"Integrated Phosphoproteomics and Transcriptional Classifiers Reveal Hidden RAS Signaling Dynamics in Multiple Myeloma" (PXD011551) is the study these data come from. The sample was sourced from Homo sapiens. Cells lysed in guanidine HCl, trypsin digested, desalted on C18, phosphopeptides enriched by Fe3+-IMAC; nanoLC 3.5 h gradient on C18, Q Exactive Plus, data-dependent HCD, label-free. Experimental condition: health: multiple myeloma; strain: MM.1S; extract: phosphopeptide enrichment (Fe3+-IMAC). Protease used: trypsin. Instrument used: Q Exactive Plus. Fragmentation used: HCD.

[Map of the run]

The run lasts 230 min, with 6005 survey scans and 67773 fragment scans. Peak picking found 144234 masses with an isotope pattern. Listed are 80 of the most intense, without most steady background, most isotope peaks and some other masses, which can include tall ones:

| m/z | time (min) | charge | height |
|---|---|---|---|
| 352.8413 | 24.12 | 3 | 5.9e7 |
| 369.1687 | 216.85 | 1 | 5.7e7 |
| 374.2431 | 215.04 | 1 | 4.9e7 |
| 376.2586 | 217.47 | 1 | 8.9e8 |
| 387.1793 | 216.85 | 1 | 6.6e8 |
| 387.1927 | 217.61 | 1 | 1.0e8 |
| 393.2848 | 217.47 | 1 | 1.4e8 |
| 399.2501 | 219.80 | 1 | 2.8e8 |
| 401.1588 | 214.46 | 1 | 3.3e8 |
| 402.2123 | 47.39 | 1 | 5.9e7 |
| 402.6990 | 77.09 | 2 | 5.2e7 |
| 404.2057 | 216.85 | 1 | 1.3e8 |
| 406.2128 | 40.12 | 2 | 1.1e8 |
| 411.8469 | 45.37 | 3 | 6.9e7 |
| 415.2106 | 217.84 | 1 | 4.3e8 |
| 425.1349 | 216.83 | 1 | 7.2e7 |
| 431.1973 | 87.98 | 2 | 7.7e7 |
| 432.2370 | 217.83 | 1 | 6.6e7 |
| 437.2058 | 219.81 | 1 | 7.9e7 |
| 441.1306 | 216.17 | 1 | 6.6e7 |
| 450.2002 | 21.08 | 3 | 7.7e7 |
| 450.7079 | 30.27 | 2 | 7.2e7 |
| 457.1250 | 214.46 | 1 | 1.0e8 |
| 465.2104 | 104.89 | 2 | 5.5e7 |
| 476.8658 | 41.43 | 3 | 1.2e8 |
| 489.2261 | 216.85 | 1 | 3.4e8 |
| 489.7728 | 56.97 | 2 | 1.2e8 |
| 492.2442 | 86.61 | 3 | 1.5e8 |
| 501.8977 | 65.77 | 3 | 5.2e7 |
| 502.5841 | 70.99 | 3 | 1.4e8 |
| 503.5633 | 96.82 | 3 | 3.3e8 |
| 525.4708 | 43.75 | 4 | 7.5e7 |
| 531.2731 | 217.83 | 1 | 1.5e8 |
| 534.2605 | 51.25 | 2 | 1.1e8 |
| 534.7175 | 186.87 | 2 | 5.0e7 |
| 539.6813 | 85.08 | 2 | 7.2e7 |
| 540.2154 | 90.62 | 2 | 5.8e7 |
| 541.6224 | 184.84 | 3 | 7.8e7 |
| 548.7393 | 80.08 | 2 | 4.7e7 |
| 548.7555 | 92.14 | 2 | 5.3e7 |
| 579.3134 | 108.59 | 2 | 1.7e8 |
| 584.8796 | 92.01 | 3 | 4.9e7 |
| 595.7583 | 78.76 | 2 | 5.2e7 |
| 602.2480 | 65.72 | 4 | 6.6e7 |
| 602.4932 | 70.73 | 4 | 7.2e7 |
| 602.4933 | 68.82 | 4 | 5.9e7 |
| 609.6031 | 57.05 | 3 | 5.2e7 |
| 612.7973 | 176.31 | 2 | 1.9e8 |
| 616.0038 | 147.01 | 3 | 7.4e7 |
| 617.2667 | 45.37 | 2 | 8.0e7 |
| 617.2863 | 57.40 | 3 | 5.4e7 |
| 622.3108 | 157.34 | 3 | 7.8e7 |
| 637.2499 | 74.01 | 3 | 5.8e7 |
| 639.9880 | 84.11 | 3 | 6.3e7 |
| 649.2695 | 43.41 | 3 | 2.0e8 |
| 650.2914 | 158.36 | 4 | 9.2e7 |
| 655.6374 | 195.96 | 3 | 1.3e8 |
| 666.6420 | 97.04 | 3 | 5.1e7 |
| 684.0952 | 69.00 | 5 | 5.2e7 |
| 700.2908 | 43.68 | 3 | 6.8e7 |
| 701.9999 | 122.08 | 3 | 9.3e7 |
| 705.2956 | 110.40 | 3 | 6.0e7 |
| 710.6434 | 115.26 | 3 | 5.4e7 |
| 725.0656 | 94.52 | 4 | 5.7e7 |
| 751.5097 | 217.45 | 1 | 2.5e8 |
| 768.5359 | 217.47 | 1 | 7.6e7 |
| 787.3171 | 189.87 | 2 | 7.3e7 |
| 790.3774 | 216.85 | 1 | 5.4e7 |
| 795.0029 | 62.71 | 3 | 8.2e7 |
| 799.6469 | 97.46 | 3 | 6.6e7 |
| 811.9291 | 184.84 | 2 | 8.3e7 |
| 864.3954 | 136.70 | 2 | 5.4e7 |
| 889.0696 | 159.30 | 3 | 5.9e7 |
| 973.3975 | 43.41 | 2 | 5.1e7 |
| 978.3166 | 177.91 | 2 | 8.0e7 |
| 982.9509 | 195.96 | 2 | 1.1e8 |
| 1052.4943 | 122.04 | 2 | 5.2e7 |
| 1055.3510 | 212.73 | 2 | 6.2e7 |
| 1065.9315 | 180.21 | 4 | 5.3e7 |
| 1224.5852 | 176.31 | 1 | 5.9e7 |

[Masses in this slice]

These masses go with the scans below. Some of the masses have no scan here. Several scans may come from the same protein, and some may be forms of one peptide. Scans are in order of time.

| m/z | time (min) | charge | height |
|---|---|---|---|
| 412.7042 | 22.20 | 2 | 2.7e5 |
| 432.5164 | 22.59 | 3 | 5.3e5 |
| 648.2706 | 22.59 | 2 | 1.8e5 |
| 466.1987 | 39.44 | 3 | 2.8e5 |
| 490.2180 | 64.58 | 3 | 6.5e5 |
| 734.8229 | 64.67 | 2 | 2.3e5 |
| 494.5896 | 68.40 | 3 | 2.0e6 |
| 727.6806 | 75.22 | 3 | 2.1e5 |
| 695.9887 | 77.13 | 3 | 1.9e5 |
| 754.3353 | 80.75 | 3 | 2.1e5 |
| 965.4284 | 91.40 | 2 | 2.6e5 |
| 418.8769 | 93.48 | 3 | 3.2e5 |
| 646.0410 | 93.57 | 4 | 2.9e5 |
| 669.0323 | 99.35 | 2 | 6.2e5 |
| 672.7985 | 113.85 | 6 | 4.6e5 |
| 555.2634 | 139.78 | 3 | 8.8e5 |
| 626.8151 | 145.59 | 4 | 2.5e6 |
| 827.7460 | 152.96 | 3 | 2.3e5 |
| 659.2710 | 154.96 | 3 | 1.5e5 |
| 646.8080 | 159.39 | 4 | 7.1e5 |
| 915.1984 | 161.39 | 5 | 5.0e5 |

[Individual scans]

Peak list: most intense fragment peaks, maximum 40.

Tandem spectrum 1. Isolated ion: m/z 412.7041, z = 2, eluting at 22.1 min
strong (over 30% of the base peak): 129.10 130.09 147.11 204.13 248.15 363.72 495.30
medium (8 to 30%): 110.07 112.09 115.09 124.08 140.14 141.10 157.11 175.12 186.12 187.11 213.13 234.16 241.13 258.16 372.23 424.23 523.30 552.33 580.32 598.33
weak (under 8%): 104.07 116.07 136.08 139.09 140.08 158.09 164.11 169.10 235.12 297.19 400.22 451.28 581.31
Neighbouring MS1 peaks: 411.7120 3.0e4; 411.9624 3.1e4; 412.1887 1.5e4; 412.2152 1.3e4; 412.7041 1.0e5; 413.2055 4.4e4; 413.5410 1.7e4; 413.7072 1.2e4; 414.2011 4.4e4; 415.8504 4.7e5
Best match: RTPS[Phospho]VGK (0.95)
Source protein: Proliferation marker protein Ki-67 (MKI67, P46013)
Fragment assignments:
112.09  immonium R-NH3
129.10  y1-H2O
130.09  y1-NH3
147.11  y1
186.12  y2-H2O
187.11  y2-NH3
204.13  y2
241.13  b2-NH3
258.16  b2
363.72  parent-H3PO4²⁺
424.23  b4-H3PO4
523.30  b5-H3PO4
580.32  b6-H3PO4

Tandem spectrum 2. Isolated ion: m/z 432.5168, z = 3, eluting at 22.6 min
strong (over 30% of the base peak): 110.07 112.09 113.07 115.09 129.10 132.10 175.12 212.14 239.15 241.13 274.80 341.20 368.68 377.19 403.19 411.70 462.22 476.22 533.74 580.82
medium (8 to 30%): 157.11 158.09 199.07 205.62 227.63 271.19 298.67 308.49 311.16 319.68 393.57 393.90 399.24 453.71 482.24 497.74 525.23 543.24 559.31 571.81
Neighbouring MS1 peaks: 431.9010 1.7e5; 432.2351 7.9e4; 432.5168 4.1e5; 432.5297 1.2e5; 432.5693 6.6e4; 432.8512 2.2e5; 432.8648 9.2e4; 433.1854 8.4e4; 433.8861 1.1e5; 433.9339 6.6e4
Best match: TRSHRDS[Phospho]EDI (0.99)
Source protein: Proliferation marker protein Ki-67 (MKI67, P46013)
Fragment assignments:
110.07  immonium H
112.09  immonium R-NH3
132.10  y1
241.13  b2-NH3
311.16  b5-NH3²⁺
319.68  b5²⁺
368.68  b6-NH3²⁺
377.19  b6²⁺
411.70  b7-H3PO4²⁺
476.22  b8-H3PO4²⁺
482.24  b4
533.74  b9-H3PO4²⁺

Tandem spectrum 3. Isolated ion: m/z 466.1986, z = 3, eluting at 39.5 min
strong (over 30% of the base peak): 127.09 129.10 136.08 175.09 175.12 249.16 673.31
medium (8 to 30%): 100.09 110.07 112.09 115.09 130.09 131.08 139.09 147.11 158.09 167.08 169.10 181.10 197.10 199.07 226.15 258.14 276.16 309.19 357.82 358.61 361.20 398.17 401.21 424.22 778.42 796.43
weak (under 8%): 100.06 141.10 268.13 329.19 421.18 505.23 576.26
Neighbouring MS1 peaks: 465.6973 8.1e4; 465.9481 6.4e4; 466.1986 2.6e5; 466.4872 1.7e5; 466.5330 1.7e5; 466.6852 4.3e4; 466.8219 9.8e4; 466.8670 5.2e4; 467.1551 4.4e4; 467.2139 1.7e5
Best match: AMDT[Phospho]PKPAGGDEK (0.99)
Source protein: Proliferation marker protein Ki-67 (MKI67, P46013)
Fragment assignments:
129.10  y1-H2O
130.09  y1-NH3
147.11  y1
175.09  a2
258.14  y2-H2O
276.16  y2
398.17  internal PAGGD
401.21  y8²⁺
505.23  y5
576.26  y6
673.31  y7

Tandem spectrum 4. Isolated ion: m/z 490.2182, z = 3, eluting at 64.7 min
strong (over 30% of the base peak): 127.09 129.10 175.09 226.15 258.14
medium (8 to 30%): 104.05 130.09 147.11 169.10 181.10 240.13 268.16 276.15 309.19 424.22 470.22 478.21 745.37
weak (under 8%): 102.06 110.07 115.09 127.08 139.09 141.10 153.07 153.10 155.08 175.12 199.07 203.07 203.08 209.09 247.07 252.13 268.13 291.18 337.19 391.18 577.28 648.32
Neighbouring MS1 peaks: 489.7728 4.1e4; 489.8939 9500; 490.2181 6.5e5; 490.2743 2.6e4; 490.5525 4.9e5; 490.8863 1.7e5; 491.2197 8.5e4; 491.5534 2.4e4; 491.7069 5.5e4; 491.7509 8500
Best match: AMDT[Phospho]PKPAVSDEK (0.99)
Source protein: Proliferation marker protein Ki-67 (MKI67, P46013)
Fragment assignments:
102.06  immonium E
104.05  immonium M
129.10  y1-H2O
130.09  y1-NH3
147.11  y1
175.09  a2
203.08  b2
258.14  y2-H2O
268.16  internal PAV
276.15  y2
391.18  y3
470.22  internal PAVSD
478.21  y4
577.28  y5
648.32  y6
745.37  y7

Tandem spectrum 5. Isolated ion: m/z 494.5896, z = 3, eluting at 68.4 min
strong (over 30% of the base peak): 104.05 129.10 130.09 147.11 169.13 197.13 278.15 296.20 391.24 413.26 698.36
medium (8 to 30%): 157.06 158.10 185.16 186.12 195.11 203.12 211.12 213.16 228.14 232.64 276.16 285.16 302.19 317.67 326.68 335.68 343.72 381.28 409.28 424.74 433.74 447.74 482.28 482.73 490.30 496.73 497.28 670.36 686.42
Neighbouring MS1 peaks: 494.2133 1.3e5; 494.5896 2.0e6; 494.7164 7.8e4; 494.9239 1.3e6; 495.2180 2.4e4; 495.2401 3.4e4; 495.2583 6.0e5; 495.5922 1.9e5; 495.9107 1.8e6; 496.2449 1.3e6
Best match: ARGKSS[Phospho]EPVVIMK (0.55) or ARGKS[Phospho]SEPVVIMK (0.45)
Source protein: Proliferation marker protein Ki-67 (MKI67, P46013)
Fragment assignments (best match):
104.05  immonium M
129.10  y1-H2O
130.09  y1-NH3
147.11  y1
169.13  internal PV-CO
185.16  internal VI-CO
186.12  internal GK
197.13  internal PV
211.12  b2-NH3
213.16  internal VI
228.14  b2
278.15  y2
285.16  b3
296.20  internal PVV
343.72  y6²⁺
391.24  y3
409.28  internal PVVI
413.26  b4
447.74  b9-H3PO4²⁺
482.28  b5-H2O
482.73  y8-H2O²⁺
490.30  y4
496.73  b9²⁺
497.28  b10-H3PO4²⁺
686.42  y6
698.36  b7-H3PO4

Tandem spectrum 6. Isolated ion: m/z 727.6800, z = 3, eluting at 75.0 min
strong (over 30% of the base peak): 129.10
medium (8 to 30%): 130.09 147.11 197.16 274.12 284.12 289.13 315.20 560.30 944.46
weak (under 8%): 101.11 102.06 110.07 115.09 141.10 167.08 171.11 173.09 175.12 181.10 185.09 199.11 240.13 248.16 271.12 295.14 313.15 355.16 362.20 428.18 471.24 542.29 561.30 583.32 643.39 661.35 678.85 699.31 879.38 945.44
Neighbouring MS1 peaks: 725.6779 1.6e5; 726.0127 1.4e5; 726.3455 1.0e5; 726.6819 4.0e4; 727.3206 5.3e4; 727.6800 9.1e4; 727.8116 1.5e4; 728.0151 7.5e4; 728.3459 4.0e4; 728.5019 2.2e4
Best match: KILC[Carbamidomethyl]KS[Phospho]PQSDPADTPTNTK (0.75) or KILC[Carbamidomethyl]KSPQS[Phospho]DPADTPTNTK (0.15)
Source protein: Proliferation marker protein Ki-67 (MKI67, P46013)
Fragment assignments (best match):
101.11  a1
129.10  y1-H2O
130.09  y1-NH3
147.11  y1
173.09  y3-NH3²⁺
248.16  y2
284.12  internal DPA
295.14  internal PQS-H2O
313.15  internal PQS
362.20  y3
428.18  internal PQSD
542.29  y5-H2O
560.30  y5
643.39  b5
661.35  y6
944.46  y9

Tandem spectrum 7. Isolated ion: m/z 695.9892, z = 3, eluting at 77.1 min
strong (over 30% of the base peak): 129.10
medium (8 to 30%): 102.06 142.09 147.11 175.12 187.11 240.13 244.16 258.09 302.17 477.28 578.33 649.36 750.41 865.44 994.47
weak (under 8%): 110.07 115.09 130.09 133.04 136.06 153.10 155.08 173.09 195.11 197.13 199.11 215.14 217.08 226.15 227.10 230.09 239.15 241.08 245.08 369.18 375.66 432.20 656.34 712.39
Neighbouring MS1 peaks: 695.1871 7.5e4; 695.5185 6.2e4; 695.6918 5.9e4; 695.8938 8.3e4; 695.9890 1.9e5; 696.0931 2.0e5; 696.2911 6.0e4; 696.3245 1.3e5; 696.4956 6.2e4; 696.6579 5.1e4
Best match: IPC[Carbamidomethyl]KSS[Phospho]PELEDTATSSKR (0.60) or IPC[Carbamidomethyl]KS[Phospho]SPELEDTATSSKR (0.25)
Source protein: Proliferation marker protein Ki-67 (MKI67, P46013)
Fragment assignments (best match):
102.06  immonium E
133.04  immonium C(cam)
175.12  y1
477.28  y4
578.33  y5
649.36  y6
750.41  y7
865.44  y8
994.47  y9

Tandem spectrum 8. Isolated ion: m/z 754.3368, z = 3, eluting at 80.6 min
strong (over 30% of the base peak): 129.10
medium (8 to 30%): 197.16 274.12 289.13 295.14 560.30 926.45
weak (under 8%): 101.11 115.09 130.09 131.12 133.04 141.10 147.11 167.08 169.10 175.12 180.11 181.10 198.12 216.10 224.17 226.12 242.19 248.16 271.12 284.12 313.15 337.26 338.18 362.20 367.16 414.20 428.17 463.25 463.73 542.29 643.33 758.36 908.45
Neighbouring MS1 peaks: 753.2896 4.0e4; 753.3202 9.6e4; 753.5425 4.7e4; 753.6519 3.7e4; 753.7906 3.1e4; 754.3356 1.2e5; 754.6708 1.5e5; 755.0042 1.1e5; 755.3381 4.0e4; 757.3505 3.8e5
Best match: KILC[Carbamidomethyl]KS[Phospho]PQSDPADT[Phospho]PTNTK (0.65) or KILC[Carbamidomethyl]KSPQS[Phospho]DPADT[Phospho]PTNTK (0.20)
Source protein: Proliferation marker protein Ki-67 (MKI67, P46013)
Fragment assignments (best match):
101.11  a1
129.10  y1-H2O
130.09  y1-NH3
133.04  immonium C(cam)
147.11  y1
224.17  b2-H2O
242.19  b2
248.16  y2
284.12  internal DPA
295.14  internal PQS-H2O
313.15  internal PQS
337.26  b3-H2O
362.20  y3
414.20  internal PTNT
428.17  internal PQSD
463.25  y4
463.73  y9-H3PO4²⁺
542.29  y5-H2O
560.30  y5
758.36  y7-H3PO4
926.45  y9-H3PO4

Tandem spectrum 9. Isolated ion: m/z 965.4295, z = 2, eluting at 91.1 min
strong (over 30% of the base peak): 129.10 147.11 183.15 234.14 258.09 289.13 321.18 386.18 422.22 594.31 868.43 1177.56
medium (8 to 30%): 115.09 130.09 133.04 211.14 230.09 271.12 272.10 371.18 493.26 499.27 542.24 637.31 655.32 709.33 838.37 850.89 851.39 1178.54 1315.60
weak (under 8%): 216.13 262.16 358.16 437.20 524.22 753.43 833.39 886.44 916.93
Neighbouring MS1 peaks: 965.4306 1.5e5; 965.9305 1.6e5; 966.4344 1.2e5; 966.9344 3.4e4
Best match: IPC[Carbamidomethyl]KSS[Phospho]PELEDTATSSK (0.60) or IPC[Carbamidomethyl]KS[Phospho]SPELEDTATSSK (0.40)
Source protein: Proliferation marker protein Ki-67 (MKI67, P46013)
Fragment assignments (best match):
129.10  y1-H2O
130.09  y1-NH3
133.04  immonium C(cam)
147.11  y1
183.15  a2
211.14  b2
216.13  y2-H2O
234.14  y2
321.18  y3
358.16  internal LED
371.18  b3
386.18  internal PC[Carbamidomethyl]K
422.22  y4
493.26  y5
499.27  b4
594.31  y6
655.32  b6-H3PO4
709.33  y7
838.37  y8
1177.56  y11

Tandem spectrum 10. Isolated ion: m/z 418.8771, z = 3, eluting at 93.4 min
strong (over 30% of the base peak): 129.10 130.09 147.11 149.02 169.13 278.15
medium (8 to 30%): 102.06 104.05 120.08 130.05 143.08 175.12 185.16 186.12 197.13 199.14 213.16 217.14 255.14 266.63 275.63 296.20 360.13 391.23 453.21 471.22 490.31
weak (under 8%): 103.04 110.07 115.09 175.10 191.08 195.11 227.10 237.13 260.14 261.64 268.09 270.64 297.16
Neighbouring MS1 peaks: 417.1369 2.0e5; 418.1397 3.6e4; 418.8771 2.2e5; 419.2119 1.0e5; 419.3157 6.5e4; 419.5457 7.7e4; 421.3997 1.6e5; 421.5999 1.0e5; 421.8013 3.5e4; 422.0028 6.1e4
Best match: GKS[Phospho]SEPVVIMK (0.50) or GKSS[Phospho]EPVVIMK (0.45)
Source protein: Proliferation marker protein Ki-67 (MKI67, P46013)
Fragment assignments (best match):
102.06  immonium E
104.05  immonium M
129.10  y1-H2O
130.09  y1-NH3
147.11  y1
186.12  b2
255.14  b3-H3PO4
260.14  y2-H2O
278.15  y2
296.20  internal PVV
391.23  y3
471.22  b5-H3PO4
490.31  y4

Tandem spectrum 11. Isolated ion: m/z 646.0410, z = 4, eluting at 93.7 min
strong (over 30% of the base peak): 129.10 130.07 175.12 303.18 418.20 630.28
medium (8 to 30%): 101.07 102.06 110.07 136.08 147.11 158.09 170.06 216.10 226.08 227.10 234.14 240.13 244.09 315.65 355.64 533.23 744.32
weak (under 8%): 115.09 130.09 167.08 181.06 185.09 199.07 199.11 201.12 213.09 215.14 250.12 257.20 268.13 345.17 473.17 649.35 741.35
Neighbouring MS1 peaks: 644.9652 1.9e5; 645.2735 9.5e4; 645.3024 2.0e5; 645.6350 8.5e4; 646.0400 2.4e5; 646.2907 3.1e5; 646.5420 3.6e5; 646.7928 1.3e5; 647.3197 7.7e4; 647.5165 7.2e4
Best match: NEKKPMKTS[Phospho]PEMDIQNPDDGAR (0.80) or NEKKPMKT[Phospho]SPEMDIQNPDDGAR (0.10)
Source protein: Proliferation marker protein Ki-67 (MKI67, P46013)
Fragment assignments (best match):
101.07  immonium Q
102.06  immonium E
158.09  y1-NH3
175.12  y1
216.10  a2
226.08  b2-H2O
244.09  b2
303.18  y3
315.65  y6²⁺
418.20  y4
473.17  internal PEMD
533.23  y5
630.28  y6
744.32  y7

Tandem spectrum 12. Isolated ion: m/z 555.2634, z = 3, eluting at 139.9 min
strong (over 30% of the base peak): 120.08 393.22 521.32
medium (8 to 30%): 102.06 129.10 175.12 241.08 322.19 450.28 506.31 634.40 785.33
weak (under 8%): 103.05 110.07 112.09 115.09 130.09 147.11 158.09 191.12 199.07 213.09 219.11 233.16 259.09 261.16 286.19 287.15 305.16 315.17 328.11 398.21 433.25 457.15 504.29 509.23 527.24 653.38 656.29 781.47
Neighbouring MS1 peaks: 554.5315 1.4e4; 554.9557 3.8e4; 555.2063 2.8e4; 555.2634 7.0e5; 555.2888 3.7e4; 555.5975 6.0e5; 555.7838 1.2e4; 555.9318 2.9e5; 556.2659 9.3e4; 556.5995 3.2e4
Best match: KADT[Phospho]EEEFLAFRK (0.99)
Source protein: Proliferation marker protein Ki-67 (MKI67, P46013)
Fragment assignments:
102.06  immonium E
112.09  immonium R-NH3
120.08  immonium F
129.10  y1-H2O
130.09  y1-NH3
147.11  y1
191.12  internal AF-CO
219.11  internal AF
241.08  internal EE-H2O
259.09  internal EE
261.16  y4²⁺
286.19  y2-NH3
315.17  b3
398.21  b4-H3PO4
433.25  y3-NH3
450.28  y3
504.29  y4-NH3
521.32  y4
527.24  b5-H3PO4
634.40  y5
656.29  b6-H3PO4
781.47  y6
785.33  b7-H3PO4

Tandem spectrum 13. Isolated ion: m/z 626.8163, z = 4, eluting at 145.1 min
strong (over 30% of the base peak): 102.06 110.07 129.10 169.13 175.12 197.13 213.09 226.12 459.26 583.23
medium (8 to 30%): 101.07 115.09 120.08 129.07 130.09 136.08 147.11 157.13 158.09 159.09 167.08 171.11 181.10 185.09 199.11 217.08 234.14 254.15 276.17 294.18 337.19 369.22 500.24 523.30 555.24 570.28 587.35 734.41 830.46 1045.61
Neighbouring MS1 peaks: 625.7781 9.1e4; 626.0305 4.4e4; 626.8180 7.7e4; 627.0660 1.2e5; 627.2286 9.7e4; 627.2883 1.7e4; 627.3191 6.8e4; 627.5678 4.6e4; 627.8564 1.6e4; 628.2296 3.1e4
Best match: IAC[Carbamidomethyl]RS[Phospho]PQPDPVGTPTIFKPQSK (0.80) or IAC[Carbamidomethyl]RSPQPDPVGT[Phospho]PTIFKPQSK (0.10)
Source protein: Proliferation marker protein Ki-67 (MKI67, P46013)
Fragment assignments (best match):
101.07  immonium Q
120.08  immonium F
129.10  y1-H2O
130.09  y1-NH3
147.11  y1
157.13  a2
234.14  y2
254.15  internal PVG
294.18  y5²⁺
459.26  y4
523.30  y9²⁺
570.28  b5-H3PO4
587.35  y5
734.41  y6
1045.61  y9

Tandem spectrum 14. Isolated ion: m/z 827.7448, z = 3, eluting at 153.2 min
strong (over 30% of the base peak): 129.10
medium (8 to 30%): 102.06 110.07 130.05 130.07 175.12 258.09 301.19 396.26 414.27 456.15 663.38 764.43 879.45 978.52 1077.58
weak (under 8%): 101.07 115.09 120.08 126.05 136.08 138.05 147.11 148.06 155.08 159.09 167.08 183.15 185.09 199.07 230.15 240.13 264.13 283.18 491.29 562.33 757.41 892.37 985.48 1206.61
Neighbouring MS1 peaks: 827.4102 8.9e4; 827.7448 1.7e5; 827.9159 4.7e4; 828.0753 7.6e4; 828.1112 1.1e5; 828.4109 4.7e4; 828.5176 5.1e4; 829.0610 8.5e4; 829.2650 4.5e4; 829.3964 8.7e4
Best match: ATKIPC[Carbamidomethyl]ES[Phospho]PPLEVVDTTASTKR as its M+1 isotope (0.99)
Source protein: Proliferation marker protein Ki-67 (MKI67, P46013)
Fragment assignments:
102.06  immonium E
155.08  b2-H2O
175.12  y1
283.18  b3-H2O
301.19  b3
396.26  b4-H2O
414.27  b4
491.29  y4
562.33  y5
663.38  y6
757.41  y14²⁺
764.43  y7
879.45  y8
978.52  y9
1077.58  y10
1206.61  y11

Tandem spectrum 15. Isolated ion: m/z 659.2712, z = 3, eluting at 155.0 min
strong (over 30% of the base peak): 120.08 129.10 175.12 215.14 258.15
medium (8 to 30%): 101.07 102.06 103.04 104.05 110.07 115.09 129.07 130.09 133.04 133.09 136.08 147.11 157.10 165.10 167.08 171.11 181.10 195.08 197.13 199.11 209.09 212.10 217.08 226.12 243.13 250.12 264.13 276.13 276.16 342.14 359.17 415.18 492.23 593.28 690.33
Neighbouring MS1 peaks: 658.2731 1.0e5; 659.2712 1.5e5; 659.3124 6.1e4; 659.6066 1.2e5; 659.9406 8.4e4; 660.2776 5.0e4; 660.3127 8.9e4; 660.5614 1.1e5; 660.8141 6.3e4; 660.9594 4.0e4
Best match: ELFQT[Phospho]PC[Carbamidomethyl]TDNPTTDEK (0.80) or ELFQTPC[Carbamidomethyl]T[Phospho]DNPTTDEK (0.10)
Source protein: Proliferation marker protein Ki-67 (MKI67, P46013)
Fragment assignments (best match):
101.07  immonium Q
102.06  a1
120.08  immonium F
129.10  y1-H2O
130.09  y1-NH3
133.04  immonium C(cam)
147.11  y1
171.11  internal PT-CO
181.10  internal PT-H2O
199.11  internal PT
212.10  internal NP
215.14  a2
217.08  internal TD
243.13  b2
258.15  y2-H2O
276.13  internal FQ
276.16  y2
415.18  internal PTTD
492.23  y4
593.28  y5
690.33  y6

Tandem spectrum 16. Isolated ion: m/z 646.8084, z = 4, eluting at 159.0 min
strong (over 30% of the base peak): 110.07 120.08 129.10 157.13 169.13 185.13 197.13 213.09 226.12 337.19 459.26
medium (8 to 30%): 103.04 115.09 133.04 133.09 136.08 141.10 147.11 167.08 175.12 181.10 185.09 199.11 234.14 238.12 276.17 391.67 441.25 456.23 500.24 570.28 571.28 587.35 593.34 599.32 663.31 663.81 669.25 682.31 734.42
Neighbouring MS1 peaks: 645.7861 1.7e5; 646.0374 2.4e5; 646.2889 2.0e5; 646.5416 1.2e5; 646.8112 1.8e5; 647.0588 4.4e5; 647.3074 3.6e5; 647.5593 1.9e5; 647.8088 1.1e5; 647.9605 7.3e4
Best match: IAC[Carbamidomethyl]RS[Phospho]PQPDPVGT[Phospho]PTIFKPQSK (0.65) or IAC[Carbamidomethyl]RS[Phospho]PQPDPVGTPT[Phospho]IFKPQSK (0.20)
Source protein: Proliferation marker protein Ki-67 (MKI67, P46013)
Fragment assignments (best match):
120.08  immonium F
129.10  y1-H2O
133.04  immonium C(cam)
147.11  y1
157.13  a2
185.13  b2
234.14  y2
441.25  y4-H2O
459.26  y4
570.28  b5-H3PO4
587.35  y5
593.34  y11-H3PO4²⁺
734.42  y6

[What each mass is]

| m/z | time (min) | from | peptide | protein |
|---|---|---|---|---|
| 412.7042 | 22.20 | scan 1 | RTPS[Phospho]VGK | MKI67 |
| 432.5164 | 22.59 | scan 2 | TRSHRDS[Phospho]EDI | MKI67 |
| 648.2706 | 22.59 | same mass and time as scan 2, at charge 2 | TRSHRDS[Phospho]EDI | MKI67 |
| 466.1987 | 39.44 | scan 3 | AMDT[Phospho]PKPAGGDEK | MKI67 |
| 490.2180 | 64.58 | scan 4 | AMDT[Phospho]PKPAVSDEK | MKI67 |
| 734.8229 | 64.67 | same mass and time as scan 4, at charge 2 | AMDT[Phospho]PKPAVSDEK | MKI67 |
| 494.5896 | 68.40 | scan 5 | ARGKSS[Phospho]EPVVIMK (site uncertain) | MKI67 |
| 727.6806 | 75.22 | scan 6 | KILC[Carbamidomethyl]KS[Phospho]PQSDPADTPTNTK (site uncertain) | MKI67 |
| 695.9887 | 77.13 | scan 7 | IPC[Carbamidomethyl]KSS[Phospho]PELEDTATSSKR (site uncertain) | MKI67 |
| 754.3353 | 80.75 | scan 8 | KILC[Carbamidomethyl]KS[Phospho]PQSDPADT[Phospho]PTNTK (site uncertain) | MKI67 |
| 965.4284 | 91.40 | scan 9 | IPC[Carbamidomethyl]KSS[Phospho]PELEDTATSSK (site uncertain) | MKI67 |
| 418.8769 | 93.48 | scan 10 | GKS[Phospho]SEPVVIMK (site uncertain) | MKI67 |
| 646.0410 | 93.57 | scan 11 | NEKKPMKTS[Phospho]PEMDIQNPDDGAR (site uncertain) | MKI67 |
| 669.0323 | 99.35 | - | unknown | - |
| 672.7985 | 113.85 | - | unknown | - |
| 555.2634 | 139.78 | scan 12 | KADT[Phospho]EEEFLAFRK | MKI67 |
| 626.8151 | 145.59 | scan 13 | IAC[Carbamidomethyl]RS[Phospho]PQPDPVGTPTIFKPQSK (site uncertain) | MKI67 |
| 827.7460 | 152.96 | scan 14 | ATKIPC[Carbamidomethyl]ES[Phospho]PPLEVVDTTASTKR as its M+1 isotope | MKI67 |
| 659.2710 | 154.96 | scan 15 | ELFQT[Phospho]PC[Carbamidomethyl]TDNPTTDEK (site uncertain) | MKI67 |
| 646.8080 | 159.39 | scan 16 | IAC[Carbamidomethyl]RS[Phospho]PQPDPVGT[Phospho]PTIFKPQSK (site uncertain) | MKI67 |
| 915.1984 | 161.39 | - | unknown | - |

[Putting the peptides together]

- Scans 1, 2, 3, 4, 5, 6, 7, 8, 9, 10, 11, 12, 13, 14, 15 and 16: 14 peptides of Proliferation marker protein Ki-67 (MKI67, P46013). These scans cover residues 1761-1773, 1837-1852, 1856-1874, 2219-2240, 2258-2277, 2386-2398, 2701-2722, 2823-2840, 3037-3049, 3120-3141 and 3247-3256 of its 3256 residues.